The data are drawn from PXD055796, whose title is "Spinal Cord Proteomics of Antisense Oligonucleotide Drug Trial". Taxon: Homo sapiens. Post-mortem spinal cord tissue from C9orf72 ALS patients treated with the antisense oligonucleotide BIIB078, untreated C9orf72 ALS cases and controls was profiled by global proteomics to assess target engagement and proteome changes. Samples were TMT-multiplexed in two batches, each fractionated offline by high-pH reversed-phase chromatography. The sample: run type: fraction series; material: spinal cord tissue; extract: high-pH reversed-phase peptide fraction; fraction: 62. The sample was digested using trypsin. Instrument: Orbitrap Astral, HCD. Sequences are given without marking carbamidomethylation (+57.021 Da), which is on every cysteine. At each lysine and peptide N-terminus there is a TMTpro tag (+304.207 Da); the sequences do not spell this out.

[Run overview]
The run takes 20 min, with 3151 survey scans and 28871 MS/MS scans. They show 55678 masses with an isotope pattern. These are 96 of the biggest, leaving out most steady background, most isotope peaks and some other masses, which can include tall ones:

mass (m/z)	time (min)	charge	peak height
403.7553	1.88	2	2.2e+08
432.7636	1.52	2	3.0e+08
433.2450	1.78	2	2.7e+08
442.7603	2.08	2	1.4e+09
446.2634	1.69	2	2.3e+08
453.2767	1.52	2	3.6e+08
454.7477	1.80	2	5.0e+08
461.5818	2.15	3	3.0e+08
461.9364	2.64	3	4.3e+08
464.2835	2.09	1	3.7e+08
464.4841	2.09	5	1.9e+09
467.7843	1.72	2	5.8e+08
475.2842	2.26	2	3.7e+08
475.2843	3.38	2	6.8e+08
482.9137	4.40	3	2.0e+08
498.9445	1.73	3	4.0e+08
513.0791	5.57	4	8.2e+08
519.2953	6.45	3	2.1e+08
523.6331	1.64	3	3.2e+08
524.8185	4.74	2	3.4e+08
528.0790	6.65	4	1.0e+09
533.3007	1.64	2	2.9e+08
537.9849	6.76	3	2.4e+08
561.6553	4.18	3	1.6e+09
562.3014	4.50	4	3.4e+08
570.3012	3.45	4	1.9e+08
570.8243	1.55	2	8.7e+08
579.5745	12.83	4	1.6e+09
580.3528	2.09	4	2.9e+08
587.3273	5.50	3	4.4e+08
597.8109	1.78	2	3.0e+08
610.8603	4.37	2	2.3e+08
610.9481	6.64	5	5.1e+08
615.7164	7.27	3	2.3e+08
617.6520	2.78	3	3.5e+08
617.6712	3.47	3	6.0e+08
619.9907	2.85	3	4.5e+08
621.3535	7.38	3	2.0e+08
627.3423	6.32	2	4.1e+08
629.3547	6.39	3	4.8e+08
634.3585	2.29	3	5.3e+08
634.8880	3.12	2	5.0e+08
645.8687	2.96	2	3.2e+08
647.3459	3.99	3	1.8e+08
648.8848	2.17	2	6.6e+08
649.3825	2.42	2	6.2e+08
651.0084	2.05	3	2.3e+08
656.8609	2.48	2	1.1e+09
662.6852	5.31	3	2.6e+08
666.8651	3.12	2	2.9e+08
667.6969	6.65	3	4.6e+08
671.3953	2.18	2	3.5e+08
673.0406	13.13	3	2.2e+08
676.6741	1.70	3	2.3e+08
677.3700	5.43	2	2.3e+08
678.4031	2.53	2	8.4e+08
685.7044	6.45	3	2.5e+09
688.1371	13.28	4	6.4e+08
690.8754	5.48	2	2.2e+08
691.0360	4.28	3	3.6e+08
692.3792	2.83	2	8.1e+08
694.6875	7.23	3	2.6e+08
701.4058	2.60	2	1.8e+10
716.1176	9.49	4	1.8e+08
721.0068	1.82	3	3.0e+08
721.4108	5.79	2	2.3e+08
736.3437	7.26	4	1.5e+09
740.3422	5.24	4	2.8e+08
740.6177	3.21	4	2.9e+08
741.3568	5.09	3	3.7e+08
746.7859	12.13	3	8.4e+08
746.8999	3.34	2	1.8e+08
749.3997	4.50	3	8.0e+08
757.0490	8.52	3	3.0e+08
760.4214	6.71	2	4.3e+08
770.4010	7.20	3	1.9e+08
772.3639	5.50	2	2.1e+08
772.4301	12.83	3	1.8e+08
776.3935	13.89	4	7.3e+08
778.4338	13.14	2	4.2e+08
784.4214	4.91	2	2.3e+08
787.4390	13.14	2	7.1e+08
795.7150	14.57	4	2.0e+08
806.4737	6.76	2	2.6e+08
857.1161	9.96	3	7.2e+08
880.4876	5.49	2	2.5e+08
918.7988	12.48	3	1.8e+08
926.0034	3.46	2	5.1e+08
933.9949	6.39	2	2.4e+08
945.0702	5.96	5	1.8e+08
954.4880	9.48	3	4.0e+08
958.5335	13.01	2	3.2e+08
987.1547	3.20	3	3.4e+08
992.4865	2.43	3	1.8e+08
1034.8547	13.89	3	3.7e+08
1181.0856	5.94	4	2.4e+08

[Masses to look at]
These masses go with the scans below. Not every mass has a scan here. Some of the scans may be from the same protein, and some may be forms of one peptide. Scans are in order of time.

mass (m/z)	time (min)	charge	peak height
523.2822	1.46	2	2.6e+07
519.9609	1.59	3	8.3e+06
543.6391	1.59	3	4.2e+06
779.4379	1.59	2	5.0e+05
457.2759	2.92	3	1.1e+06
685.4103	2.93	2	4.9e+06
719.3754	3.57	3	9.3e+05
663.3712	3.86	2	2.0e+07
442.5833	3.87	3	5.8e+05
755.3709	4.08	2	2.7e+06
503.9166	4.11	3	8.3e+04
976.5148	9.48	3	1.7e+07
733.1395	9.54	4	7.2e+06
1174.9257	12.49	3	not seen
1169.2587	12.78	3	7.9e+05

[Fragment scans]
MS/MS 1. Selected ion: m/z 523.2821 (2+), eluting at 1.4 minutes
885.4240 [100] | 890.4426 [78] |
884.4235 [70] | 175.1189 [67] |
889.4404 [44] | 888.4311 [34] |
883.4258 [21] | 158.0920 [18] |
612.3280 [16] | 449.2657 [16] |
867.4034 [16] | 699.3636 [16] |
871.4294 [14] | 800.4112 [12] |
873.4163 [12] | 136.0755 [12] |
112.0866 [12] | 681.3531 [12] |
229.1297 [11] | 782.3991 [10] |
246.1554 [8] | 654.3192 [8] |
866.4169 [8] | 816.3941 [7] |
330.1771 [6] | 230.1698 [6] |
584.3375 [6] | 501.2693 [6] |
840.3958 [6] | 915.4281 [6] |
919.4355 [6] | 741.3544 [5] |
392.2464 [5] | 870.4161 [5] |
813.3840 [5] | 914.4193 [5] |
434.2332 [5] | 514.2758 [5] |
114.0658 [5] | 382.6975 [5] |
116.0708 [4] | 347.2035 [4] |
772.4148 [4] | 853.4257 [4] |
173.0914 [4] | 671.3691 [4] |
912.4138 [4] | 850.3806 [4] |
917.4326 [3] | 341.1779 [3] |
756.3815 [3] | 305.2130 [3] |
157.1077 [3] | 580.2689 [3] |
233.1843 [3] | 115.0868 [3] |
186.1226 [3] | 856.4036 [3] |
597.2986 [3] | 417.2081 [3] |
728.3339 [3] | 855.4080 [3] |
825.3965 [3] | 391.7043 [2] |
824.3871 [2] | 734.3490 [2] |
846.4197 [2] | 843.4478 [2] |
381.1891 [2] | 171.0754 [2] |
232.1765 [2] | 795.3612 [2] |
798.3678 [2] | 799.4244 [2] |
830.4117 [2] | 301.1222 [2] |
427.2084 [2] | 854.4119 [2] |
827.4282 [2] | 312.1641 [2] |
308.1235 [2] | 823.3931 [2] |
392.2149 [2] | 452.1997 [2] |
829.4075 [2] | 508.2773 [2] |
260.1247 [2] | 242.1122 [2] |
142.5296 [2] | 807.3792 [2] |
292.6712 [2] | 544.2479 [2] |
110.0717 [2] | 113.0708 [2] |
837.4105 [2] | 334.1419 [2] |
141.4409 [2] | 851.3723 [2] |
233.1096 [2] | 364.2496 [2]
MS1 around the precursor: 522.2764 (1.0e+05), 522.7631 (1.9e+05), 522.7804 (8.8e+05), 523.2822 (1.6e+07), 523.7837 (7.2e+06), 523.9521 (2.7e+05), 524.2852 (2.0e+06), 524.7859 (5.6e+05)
Assigned peaks: 175.1189: y1, 246.1554: y2, 347.2035: y3, 434.2332: y4, 597.2986: y5, 654.3192: y6, 392.2464: b1, 449.2657: b2, 612.3280: b3, 699.3636: b4, 800.4112: b5, 157.1077: y1-H2O, 158.0920: y1-NH3, 229.1297: y2-NH3, 330.1771: y3-NH3, 417.2081: y4-NH3, 580.2689: y5-NH3, 681.3531: b4-H2O, 782.3991: b5-H2O, 364.2496: a1, 584.3375: a3, 671.3691: a4, 772.4148: a5, 514.2758: prec-H2O²⁺, 242.1122: STA-H2O internal, 260.1247: STA internal, 308.1235: GYS internal, 112.0866: imm R-NH3, 136.0755: imm Y, 305.2130: whole tag
Top candidate: SGYSTAR
P(correct): 0.99

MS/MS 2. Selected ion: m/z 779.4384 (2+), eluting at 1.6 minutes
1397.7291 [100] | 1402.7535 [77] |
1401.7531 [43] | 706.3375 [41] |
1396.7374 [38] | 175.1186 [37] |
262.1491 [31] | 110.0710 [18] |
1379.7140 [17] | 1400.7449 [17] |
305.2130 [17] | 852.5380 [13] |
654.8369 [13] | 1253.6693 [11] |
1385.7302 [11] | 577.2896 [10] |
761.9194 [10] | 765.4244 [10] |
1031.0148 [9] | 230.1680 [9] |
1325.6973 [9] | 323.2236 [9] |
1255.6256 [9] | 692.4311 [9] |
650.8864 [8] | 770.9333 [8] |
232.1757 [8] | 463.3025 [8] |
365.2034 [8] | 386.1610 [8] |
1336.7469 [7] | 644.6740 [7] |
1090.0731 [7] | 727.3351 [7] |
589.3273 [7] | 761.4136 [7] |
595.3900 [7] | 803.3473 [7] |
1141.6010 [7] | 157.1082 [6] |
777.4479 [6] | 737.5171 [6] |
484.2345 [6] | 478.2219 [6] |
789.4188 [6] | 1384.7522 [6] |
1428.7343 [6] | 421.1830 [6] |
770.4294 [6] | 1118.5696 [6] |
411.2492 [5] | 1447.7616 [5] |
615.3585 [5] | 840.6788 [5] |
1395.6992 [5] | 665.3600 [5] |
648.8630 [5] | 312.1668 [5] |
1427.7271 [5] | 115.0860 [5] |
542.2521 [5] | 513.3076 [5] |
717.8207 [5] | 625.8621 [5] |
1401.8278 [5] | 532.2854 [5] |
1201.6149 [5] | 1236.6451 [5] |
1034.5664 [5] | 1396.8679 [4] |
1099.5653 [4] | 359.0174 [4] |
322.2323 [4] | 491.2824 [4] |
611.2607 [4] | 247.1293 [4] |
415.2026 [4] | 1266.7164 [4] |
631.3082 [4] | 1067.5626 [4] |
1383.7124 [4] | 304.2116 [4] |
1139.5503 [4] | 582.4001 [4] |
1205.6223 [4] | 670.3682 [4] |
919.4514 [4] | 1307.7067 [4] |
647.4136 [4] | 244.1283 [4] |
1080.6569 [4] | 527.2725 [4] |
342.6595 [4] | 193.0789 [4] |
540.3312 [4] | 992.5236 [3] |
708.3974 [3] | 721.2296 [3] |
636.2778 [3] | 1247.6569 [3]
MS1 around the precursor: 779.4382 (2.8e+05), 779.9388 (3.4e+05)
Assigned peaks: 175.1186: y1, 262.1491: y2, 478.2219: y4, 577.2896: y5, 706.3375: y6, 737.5171: b1, 852.5380: b2, 1080.6569: b4, 648.8630: b6²⁺, 157.1082: y1-H2O, 803.3473: y7-H2O, 770.4294: prec-H2O²⁺, 305.2130: whole tag, 770.9333: prec-H2O²⁺ iso1
Top candidate: KDEVSESR
P(correct): 0.99

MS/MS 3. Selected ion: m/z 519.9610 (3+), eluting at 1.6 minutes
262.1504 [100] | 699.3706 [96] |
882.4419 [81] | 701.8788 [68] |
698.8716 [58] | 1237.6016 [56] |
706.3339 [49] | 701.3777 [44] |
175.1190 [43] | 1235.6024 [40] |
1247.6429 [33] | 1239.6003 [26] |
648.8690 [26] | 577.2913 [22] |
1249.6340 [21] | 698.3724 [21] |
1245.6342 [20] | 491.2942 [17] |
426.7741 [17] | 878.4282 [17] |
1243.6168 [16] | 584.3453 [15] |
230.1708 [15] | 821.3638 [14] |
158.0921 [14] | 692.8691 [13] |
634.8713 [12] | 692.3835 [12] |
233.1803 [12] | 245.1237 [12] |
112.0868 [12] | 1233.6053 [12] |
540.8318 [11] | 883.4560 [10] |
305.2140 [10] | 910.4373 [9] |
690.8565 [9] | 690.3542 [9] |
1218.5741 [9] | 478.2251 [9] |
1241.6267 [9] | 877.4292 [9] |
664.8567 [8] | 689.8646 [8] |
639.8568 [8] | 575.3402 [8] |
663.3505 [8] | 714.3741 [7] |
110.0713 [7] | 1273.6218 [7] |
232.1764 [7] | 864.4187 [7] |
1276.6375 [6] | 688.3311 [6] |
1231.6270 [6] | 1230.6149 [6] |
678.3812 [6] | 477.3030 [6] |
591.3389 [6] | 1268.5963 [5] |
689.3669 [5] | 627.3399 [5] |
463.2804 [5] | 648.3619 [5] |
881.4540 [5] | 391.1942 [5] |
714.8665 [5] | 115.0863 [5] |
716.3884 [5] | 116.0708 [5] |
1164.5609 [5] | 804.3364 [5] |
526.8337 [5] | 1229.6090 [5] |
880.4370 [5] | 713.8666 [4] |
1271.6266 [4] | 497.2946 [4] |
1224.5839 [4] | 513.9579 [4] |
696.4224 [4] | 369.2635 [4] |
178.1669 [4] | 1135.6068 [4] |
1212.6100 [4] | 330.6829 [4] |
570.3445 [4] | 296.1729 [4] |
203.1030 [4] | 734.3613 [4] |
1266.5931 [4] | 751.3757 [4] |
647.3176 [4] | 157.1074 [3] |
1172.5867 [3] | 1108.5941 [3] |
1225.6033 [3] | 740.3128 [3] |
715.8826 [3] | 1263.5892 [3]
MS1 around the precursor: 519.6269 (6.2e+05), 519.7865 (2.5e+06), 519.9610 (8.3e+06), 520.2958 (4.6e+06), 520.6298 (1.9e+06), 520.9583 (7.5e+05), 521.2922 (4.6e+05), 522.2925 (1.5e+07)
Same neutral mass as scan 2, in a different charge state and at about the same time. Recurring here: scan 2's b6²⁺, y1, y2, y4, y5 and y6.
Assigned peaks: 175.1190: y1, 262.1504: y2, 391.1942: y3, 478.2251: y4, 577.2913: y5, 706.3339: y6, 821.3638: y7, 369.2635: b1²⁺, 426.7741: b2²⁺, 491.2942: b3²⁺, 540.8318: b4²⁺, 584.3453: b5²⁺, 648.8690: b6²⁺, 692.3835: b7²⁺, 157.1074: y1-H2O, 158.0921: y1-NH3, 245.1237: y2-NH3, 688.3311: y6-H2O, 804.3364: y7-NH3, 575.3402: b5-H2O²⁺, 639.8568: b6-H2O²⁺, 513.9579: prec-H2O³⁺, 112.0868: imm R-NH3, 305.2140: whole tag
Top candidate: KDEVSESR
P(correct): 0.99

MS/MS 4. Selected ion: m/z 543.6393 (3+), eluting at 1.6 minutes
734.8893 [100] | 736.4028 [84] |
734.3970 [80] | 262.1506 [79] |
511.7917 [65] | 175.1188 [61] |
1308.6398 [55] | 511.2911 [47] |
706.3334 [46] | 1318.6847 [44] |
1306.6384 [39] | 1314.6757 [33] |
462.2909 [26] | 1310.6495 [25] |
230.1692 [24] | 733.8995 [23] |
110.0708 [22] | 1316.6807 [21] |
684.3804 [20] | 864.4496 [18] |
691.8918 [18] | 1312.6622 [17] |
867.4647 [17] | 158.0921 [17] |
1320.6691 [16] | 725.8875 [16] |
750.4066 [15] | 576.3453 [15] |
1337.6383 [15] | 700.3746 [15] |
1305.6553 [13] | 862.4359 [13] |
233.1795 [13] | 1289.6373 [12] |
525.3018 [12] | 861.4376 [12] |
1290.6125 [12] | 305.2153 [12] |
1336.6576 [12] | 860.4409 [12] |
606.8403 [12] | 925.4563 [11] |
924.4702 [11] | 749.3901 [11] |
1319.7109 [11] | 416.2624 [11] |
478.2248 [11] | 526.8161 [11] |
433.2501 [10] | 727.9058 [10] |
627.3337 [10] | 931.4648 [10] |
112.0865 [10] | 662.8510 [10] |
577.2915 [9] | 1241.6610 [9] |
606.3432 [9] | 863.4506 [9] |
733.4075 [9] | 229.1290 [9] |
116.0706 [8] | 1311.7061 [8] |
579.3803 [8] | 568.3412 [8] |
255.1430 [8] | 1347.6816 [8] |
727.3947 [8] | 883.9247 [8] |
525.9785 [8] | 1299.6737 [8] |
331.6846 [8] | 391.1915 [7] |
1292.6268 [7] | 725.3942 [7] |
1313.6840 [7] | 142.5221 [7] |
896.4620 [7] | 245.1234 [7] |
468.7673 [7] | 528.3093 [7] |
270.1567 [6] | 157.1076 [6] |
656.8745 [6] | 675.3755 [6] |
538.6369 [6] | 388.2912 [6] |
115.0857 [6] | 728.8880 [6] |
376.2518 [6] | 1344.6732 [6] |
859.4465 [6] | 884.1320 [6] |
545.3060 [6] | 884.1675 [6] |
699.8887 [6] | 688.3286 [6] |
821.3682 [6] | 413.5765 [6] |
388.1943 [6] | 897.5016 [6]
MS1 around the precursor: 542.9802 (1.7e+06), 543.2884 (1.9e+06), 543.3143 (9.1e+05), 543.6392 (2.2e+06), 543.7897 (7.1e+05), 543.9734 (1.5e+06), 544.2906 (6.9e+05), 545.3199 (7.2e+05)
Against scan 2, the neutral mass is about 71.03 Da heavier. The two peak together, so the shorter may have broken off the longer in the ion source. Shared peaks include scan 2's y1, y2, y4, y5 and y6. Moved by the same mass, divided by the ion's charge: scan 2's b6²⁺ to 684.3804 (b7²⁺ here).
Assigned peaks: 175.1188: y1, 262.1506: y2, 391.1915: y3, 478.2248: y4, 577.2915: y5, 706.3334: y6, 821.3682: y7, 627.3337: y8²⁺, 376.2518: b1, 462.2909: b3²⁺, 526.8161: b4²⁺, 576.3453: b5²⁺, 684.3804: b7²⁺, 727.9058: b8²⁺, 157.1076: y1-H2O, 158.0921: y1-NH3, 245.1234: y2-NH3, 688.3286: y6-H2O, 675.3755: b7-H2O²⁺, 112.0865: imm R-NH3, 305.2153: whole tag
Top candidate: AKDEVSESR
P(correct): 0.99

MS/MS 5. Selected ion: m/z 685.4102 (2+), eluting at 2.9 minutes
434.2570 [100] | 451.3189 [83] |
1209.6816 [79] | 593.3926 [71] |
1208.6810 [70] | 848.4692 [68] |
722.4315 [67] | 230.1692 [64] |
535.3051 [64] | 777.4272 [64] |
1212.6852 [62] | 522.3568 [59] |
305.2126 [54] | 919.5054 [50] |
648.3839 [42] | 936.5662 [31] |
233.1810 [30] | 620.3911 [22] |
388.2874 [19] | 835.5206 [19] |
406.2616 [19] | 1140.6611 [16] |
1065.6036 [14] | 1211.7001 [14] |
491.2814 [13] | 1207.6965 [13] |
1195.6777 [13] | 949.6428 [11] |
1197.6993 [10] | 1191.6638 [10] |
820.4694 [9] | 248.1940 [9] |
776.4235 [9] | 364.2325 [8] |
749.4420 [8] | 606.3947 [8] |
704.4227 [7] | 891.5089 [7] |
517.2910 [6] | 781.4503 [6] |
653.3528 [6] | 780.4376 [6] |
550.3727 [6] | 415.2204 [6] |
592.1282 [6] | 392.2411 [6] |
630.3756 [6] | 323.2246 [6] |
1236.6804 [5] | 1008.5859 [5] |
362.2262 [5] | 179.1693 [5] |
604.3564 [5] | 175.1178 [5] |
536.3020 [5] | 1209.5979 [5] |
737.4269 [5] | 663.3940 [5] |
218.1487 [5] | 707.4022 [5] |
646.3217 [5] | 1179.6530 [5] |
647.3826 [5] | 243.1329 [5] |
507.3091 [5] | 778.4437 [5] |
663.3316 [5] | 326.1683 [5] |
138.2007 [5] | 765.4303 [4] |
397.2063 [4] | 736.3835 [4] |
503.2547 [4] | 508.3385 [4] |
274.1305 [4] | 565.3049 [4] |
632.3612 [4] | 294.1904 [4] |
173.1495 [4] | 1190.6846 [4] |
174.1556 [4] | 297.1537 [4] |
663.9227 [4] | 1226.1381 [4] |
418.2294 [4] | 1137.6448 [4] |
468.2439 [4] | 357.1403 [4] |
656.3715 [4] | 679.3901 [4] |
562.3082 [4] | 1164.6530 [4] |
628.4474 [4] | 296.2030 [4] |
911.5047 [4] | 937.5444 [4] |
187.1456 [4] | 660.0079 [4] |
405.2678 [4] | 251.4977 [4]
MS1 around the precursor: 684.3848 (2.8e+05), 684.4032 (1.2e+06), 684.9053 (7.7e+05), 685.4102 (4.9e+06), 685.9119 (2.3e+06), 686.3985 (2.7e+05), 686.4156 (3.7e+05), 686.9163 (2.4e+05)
Assigned peaks: 451.3189: y1, 522.3568: y2, 593.3926: y3, 722.4315: y4, 835.5206: y5, 936.5662: y6, 434.2570: b1, 535.3051: b2, 648.3839: b3, 777.4272: b4, 848.4692: b5, 919.5054: b6, 704.4227: y4-H2O, 517.2910: b2-H2O, 630.3756: b3-H2O, 406.2616: a1, 507.3091: a2, 620.3911: a3, 820.4694: a5, 891.5089: a6, 243.1329: IE internal, 415.2204: TIEA internal, 305.2126: whole tag
Top candidate: ETIEAAK
P(correct): 0.99

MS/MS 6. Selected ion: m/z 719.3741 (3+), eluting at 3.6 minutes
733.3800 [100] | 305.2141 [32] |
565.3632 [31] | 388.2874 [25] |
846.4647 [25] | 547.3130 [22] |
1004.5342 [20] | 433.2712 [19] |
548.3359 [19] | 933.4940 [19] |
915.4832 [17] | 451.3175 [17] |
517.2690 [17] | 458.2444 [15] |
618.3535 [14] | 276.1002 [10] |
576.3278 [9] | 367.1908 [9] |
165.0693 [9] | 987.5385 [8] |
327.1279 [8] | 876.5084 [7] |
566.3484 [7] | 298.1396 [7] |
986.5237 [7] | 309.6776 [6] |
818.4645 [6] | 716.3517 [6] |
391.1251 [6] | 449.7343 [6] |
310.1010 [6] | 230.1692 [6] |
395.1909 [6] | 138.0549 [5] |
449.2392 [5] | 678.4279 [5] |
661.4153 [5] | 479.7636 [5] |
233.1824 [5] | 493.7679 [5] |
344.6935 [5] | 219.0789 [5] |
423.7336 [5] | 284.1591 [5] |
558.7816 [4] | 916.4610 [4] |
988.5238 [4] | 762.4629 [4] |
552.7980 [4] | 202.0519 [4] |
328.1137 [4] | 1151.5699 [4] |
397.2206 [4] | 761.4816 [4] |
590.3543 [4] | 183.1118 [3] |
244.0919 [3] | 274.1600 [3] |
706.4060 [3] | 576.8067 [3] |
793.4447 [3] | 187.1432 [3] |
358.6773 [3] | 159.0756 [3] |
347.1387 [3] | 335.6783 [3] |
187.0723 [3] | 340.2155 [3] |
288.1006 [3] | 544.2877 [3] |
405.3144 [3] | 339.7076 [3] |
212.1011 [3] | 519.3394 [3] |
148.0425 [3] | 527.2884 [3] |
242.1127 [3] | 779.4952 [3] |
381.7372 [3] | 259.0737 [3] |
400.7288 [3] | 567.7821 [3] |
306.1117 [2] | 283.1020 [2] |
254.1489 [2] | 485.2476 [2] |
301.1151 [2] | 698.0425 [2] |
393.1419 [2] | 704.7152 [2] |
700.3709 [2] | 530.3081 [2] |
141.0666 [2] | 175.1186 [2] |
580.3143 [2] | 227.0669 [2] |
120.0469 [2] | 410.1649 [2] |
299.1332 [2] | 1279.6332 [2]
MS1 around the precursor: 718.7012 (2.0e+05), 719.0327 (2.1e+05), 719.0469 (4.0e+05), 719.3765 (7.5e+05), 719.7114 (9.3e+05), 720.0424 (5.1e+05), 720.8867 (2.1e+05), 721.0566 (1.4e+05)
Assigned peaks: none
Top candidate: not identified

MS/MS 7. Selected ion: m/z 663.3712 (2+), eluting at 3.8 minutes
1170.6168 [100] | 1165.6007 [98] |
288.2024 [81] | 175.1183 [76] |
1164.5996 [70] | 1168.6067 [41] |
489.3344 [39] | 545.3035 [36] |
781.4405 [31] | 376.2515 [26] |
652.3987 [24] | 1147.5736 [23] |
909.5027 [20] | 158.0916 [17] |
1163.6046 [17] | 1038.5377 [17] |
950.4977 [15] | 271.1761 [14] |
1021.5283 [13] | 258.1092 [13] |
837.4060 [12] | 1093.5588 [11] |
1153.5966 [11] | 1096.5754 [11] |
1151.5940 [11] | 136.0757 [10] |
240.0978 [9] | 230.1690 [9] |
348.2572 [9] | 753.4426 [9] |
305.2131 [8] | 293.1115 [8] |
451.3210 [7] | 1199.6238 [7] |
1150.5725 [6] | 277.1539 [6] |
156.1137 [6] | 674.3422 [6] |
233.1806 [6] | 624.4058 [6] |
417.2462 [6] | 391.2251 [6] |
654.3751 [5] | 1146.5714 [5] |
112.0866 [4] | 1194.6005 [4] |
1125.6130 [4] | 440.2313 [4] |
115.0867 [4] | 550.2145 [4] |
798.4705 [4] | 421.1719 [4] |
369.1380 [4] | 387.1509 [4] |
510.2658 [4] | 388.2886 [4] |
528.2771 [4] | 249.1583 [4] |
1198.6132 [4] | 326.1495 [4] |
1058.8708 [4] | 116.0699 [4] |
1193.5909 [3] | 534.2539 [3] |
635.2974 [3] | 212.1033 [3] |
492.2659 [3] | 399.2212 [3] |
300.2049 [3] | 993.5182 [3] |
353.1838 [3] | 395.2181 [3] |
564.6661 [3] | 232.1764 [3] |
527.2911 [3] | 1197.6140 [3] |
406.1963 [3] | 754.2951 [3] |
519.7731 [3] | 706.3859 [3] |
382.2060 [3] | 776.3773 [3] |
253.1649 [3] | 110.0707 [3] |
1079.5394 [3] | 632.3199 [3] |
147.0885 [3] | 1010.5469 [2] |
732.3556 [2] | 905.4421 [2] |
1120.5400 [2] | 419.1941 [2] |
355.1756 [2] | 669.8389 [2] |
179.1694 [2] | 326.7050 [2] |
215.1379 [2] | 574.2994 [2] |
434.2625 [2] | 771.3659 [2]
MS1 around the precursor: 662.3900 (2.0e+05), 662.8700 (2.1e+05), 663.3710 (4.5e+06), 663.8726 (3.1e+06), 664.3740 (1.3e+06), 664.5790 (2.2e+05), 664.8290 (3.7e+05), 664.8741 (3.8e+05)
Assigned peaks: 175.1183: y1, 288.2024: y2, 417.2462: y3, 545.3035: y4, 674.3422: y5, 837.4060: y6, 950.4977: y7, 376.2515: b1, 489.3344: b2, 652.3987: b3, 781.4405: b4, 909.5027: b5, 1038.5377: b6, 158.0916: y1-NH3, 271.1761: y2-NH3, 527.2911: y4-H2O, 528.2771: y4-NH3, 1021.5283: b6-NH3, 348.2572: a1, 624.4058: a3, 753.4426: a4, 1010.5469: a6, 654.3751: prec-H2O²⁺, 240.0978: EQ-H2O internal, 249.1583: LY-CO internal, 258.1092: EQ internal, 277.1539: LY internal, 293.1115: YE internal, 369.1380: EQE-H2O internal, 387.1509: EQE internal, 406.1963: LYE internal, 421.1719: YEQ internal, 534.2539: LYEQ internal, 550.2145: YEQE internal, 112.0866: imm R-NH3, 136.0757: imm Y, 305.2131: whole tag
Top candidate: ALYEQEIR
P(correct): 0.99

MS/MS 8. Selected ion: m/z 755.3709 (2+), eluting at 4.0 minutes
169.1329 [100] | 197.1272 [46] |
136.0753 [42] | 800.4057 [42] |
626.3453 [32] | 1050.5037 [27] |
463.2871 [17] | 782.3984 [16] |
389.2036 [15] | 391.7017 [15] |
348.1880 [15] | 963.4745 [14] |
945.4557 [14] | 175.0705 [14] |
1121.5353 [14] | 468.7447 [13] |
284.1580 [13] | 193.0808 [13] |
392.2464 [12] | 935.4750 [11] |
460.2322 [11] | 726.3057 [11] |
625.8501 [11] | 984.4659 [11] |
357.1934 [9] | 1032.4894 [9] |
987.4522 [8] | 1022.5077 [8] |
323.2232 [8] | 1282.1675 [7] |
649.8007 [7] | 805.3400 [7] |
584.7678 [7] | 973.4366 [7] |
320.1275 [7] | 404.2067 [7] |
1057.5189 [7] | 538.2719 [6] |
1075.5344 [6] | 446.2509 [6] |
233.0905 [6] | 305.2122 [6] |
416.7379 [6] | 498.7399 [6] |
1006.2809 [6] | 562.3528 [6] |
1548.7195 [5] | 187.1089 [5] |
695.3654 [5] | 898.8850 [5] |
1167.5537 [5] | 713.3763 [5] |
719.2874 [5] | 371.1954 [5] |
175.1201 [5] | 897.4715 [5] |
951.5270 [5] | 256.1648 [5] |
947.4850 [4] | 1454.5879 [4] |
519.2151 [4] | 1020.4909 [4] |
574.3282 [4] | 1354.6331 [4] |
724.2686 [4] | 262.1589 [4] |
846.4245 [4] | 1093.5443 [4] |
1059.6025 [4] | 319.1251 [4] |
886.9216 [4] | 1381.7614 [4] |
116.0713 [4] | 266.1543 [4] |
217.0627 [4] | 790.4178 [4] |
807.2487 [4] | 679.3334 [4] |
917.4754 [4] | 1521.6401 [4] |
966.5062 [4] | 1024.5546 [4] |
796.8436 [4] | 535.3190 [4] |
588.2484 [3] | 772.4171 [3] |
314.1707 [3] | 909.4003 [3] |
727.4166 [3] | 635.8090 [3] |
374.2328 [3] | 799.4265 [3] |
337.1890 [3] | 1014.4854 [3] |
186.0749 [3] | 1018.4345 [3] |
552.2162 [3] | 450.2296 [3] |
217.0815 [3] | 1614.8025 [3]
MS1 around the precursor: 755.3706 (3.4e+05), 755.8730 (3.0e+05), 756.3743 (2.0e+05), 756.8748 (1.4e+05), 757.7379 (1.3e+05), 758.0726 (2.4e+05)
Assigned peaks: 193.0808: y2, 389.2036: y4, 460.2322: y5, 392.2464: b1, 463.2871: b2, 626.3453: b3, 713.3763: b4, 800.4057: b5, 963.4745: b6, 1050.5037: b7, 1121.5353: b8, 175.0705: y2-H2O, 371.1954: y4-H2O, 695.3654: b4-H2O, 782.3984: b5-H2O, 945.4557: b6-H2O, 1032.4894: b7-H2O, 772.4171: a5, 935.4750: a6, 1022.5077: a7, 1093.5443: a8, 284.1580: PVS internal, 136.0753: imm Y, 305.2122: whole tag
Top candidate: SAYSSYSAPVSS
P(correct): 0.99

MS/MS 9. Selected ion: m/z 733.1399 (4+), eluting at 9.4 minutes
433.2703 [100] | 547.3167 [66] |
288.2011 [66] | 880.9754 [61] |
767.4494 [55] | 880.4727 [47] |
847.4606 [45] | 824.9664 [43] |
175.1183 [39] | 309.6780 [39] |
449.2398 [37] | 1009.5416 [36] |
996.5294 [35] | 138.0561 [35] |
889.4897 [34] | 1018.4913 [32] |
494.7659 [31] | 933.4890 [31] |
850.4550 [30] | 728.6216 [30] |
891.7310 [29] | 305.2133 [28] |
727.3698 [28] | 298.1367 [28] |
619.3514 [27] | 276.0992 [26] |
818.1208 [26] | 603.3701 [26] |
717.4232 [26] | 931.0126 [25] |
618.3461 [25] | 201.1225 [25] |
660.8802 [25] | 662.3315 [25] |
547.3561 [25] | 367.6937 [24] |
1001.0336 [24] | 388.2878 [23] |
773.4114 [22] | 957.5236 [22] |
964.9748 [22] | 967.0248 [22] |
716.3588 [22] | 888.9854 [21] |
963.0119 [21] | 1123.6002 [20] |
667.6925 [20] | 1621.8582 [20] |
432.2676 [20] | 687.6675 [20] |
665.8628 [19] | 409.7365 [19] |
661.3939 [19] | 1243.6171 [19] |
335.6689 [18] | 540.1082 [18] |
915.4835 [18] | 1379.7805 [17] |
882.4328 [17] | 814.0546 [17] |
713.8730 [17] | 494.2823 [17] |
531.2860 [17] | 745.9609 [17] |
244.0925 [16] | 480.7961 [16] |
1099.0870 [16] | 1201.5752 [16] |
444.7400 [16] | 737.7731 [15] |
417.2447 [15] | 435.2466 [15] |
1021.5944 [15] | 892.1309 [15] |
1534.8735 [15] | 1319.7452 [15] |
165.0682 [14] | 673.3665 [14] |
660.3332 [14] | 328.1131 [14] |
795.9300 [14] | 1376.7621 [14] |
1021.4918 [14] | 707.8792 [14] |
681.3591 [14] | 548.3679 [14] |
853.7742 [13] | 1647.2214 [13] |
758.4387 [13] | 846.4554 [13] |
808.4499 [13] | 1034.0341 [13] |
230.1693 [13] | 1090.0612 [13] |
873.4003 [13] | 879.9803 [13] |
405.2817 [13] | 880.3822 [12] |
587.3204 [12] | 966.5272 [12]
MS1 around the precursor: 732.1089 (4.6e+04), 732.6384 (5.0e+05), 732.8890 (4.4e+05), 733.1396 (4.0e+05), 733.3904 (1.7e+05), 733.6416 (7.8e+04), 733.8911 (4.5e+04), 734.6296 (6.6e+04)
Assigned peaks: 175.1183: y1, 288.2011: y2, 417.2447: y3, 531.2860: y4, 660.3332: y5, 773.4114: y6, 603.3701: y7²⁺, 1319.7452: y8, 767.4494: y10²⁺, 824.9664: y11²⁺, 888.9854: y12²⁺, 433.2703: b1, 547.3167: b2, 618.3461: b3, 846.4554: b5, 933.4890: b6, 758.4387: y10-H2O²⁺, 879.9803: y12-H2O²⁺, 880.4727: y12-NH3²⁺, 716.3588: b4-NH3, 915.4835: b6-H2O, 405.2817: a1, 305.2133: whole tag, 619.3514: b3 iso1, 847.4606: b5 iso1, 880.9754: y12-NH3²⁺ iso1, 889.4897: y12²⁺ iso1
Top candidate: QNADISAM(ox)QDTINKLENELR isolated at M+2
P(correct): 0.99

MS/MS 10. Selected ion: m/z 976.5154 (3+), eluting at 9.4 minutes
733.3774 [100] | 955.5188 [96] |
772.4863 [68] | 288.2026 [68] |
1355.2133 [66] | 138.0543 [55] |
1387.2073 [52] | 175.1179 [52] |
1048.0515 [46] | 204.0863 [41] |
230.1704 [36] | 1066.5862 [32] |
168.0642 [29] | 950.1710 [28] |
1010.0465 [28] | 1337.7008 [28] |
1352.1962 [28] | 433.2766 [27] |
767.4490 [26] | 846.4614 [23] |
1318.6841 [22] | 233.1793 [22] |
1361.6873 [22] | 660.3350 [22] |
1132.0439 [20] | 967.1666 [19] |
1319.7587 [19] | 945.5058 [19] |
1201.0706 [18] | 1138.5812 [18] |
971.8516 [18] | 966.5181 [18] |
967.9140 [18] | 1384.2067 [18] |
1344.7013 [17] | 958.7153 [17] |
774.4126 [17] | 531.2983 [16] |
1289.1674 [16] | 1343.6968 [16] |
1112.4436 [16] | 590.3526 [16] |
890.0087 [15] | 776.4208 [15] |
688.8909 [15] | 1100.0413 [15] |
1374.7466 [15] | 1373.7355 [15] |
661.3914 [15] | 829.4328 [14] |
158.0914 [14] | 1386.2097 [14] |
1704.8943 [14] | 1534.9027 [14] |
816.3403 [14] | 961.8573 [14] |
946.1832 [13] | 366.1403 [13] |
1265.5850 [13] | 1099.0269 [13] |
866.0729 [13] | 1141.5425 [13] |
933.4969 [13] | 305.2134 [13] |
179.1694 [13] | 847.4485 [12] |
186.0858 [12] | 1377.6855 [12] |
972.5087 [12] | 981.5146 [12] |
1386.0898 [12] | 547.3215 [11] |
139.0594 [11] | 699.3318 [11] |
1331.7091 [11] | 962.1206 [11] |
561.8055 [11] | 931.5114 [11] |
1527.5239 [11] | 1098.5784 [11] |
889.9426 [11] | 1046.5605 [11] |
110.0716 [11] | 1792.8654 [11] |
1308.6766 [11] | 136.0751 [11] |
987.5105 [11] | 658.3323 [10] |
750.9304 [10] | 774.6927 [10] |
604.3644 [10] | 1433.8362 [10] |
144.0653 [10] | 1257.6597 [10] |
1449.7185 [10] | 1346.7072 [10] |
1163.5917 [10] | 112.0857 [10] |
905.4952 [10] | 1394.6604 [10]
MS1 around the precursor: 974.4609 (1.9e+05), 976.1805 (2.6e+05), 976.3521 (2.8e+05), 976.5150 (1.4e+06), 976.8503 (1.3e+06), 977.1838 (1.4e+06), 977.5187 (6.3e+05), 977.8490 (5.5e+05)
Assigned peaks: 175.1179: y1, 288.2026: y2, 531.2983: y4, 660.3350: y5, 1319.7587: y8, 767.4490: y10²⁺, 433.2766: b1, 547.3215: b2, 733.3774: b4, 846.4614: b5, 933.4969: b6, 1394.6604: b10, 158.0914: y1-NH3, 829.4328: b5-NH3, 987.5105: b7-NH3, 590.3526: a3, 905.4952: a6, 112.0857: imm R-NH3, 305.2134: whole tag
Top candidate: QNADISAM(ox)QDTINKLENELR
P(correct): 0.99

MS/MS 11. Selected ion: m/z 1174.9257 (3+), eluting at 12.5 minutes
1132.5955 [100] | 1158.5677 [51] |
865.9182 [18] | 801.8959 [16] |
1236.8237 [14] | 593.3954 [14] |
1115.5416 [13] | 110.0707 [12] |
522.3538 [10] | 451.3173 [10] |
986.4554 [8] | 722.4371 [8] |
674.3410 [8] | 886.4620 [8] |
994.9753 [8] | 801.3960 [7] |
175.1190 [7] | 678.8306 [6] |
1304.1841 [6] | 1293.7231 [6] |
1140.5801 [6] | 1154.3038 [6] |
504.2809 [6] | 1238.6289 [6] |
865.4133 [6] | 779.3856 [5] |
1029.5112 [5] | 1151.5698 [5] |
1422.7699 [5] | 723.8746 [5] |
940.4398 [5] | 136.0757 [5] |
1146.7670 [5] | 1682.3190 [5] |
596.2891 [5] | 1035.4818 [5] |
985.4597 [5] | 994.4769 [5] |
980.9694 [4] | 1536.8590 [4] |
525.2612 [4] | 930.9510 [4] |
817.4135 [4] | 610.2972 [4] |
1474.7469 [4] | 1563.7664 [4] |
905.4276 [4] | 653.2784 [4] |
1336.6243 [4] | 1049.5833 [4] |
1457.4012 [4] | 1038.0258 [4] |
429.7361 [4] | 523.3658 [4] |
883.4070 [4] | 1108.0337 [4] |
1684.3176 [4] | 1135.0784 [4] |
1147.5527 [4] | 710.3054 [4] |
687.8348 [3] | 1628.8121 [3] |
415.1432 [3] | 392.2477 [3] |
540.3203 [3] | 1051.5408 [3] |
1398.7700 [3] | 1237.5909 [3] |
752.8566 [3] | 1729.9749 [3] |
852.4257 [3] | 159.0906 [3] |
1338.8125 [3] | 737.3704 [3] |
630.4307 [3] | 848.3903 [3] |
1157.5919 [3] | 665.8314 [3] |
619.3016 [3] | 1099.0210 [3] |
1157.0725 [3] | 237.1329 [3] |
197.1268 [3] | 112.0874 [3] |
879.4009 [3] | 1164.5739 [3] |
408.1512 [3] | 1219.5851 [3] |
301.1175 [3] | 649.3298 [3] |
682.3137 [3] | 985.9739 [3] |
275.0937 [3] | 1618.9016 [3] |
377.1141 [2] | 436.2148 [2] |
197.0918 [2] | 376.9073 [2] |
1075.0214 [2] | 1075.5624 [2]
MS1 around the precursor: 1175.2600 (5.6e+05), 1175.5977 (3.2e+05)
Against scan 5, the neutral mass is about 2152.95 Da heavier. Recurring here: that scan's y1, y2, y3 and y4.
Assigned peaks: 451.3173: y1, 522.3538: y2, 593.3954: y3, 722.4371: y4, 1293.7231: y9, 1422.7699: y10, 392.2477: b1, 886.4620: b5, 1237.5909: b8, 687.8348: b9²⁺, 737.3704: b10²⁺, 801.3960: b11²⁺, 865.9182: b12²⁺, 994.4769: b14²⁺, 1115.5416: b16²⁺, 1135.0784: y17-NH3²⁺, 1219.5851: b8-H2O, 678.8306: b9-H2O²⁺, 985.4597: b14-H2O²⁺, 985.9739: b14-NH3²⁺, 110.0707: imm H, 136.0757: imm Y, 994.9753: b14²⁺ iso1
Top candidate: SFPSYYTSHVQEEQIEVEETIEAAK
P(correct): 0.99

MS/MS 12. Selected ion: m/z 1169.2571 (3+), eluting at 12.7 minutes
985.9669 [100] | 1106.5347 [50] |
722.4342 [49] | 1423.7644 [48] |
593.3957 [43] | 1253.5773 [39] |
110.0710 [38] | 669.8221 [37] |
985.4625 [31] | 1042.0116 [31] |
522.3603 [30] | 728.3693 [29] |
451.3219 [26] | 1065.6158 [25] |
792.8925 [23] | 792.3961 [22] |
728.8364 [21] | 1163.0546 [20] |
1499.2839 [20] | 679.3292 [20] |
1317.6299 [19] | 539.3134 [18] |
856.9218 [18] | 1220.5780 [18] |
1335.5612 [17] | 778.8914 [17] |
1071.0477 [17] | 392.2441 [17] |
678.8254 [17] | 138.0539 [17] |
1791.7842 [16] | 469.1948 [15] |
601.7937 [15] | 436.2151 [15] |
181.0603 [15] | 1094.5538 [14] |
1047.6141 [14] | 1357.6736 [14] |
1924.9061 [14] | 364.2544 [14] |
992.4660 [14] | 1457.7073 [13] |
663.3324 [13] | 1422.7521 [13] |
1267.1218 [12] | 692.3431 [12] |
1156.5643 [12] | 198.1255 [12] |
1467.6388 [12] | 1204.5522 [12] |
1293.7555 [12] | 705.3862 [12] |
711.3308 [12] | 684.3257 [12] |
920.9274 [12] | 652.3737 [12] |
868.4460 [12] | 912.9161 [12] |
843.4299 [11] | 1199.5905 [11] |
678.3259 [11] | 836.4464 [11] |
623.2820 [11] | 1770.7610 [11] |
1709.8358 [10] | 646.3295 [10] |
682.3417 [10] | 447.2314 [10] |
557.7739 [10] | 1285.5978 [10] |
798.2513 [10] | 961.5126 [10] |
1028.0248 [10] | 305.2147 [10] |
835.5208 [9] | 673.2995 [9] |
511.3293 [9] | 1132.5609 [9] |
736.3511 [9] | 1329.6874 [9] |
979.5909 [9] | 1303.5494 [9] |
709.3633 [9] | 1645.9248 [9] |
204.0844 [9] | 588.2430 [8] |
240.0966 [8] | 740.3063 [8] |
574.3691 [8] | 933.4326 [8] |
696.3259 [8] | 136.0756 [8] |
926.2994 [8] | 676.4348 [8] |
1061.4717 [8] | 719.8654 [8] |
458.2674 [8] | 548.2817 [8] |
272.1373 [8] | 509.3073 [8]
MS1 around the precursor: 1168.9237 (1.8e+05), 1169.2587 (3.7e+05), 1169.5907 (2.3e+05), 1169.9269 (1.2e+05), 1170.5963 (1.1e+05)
Assigned peaks: none
Top candidate: not identified

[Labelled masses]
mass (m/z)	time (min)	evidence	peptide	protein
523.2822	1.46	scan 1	SGYSTAR	NEFL
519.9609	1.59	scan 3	KDEVSESR	NEFL
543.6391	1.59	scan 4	AKDEVSESR	NEFL
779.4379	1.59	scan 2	KDEVSESR	NEFL
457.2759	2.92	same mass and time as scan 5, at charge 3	ETIEAAK	NEFL
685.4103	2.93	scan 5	ETIEAAK	NEFL
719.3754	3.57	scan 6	unknown	-
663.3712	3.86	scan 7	ALYEQEIR	NEFL
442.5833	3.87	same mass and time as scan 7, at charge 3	ALYEQEIR	NEFL
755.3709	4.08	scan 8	SAYSSYSAPVSS	NEFL
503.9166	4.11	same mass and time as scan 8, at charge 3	SAYSSYSAPVSS	NEFL
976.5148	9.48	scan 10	QNADISAM(ox)QDTINKLENELR	NEFL
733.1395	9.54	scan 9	QNADISAM(ox)QDTINKLENELR isolated at M+2	NEFL
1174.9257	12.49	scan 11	SFPSYYTSHVQEEQIEVEETIEAAK	NEFL
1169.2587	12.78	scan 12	unknown	-

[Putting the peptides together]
- Scans 1, 2, 3, 4, 5, 7, 8, 9, 10 and 11: 8 peptides of Neurofilament light polypeptide (NEFL, P07196). These scans cover residues 31-49, 137-144, 301-309, 340-359 and 438-462 of its 543 residues.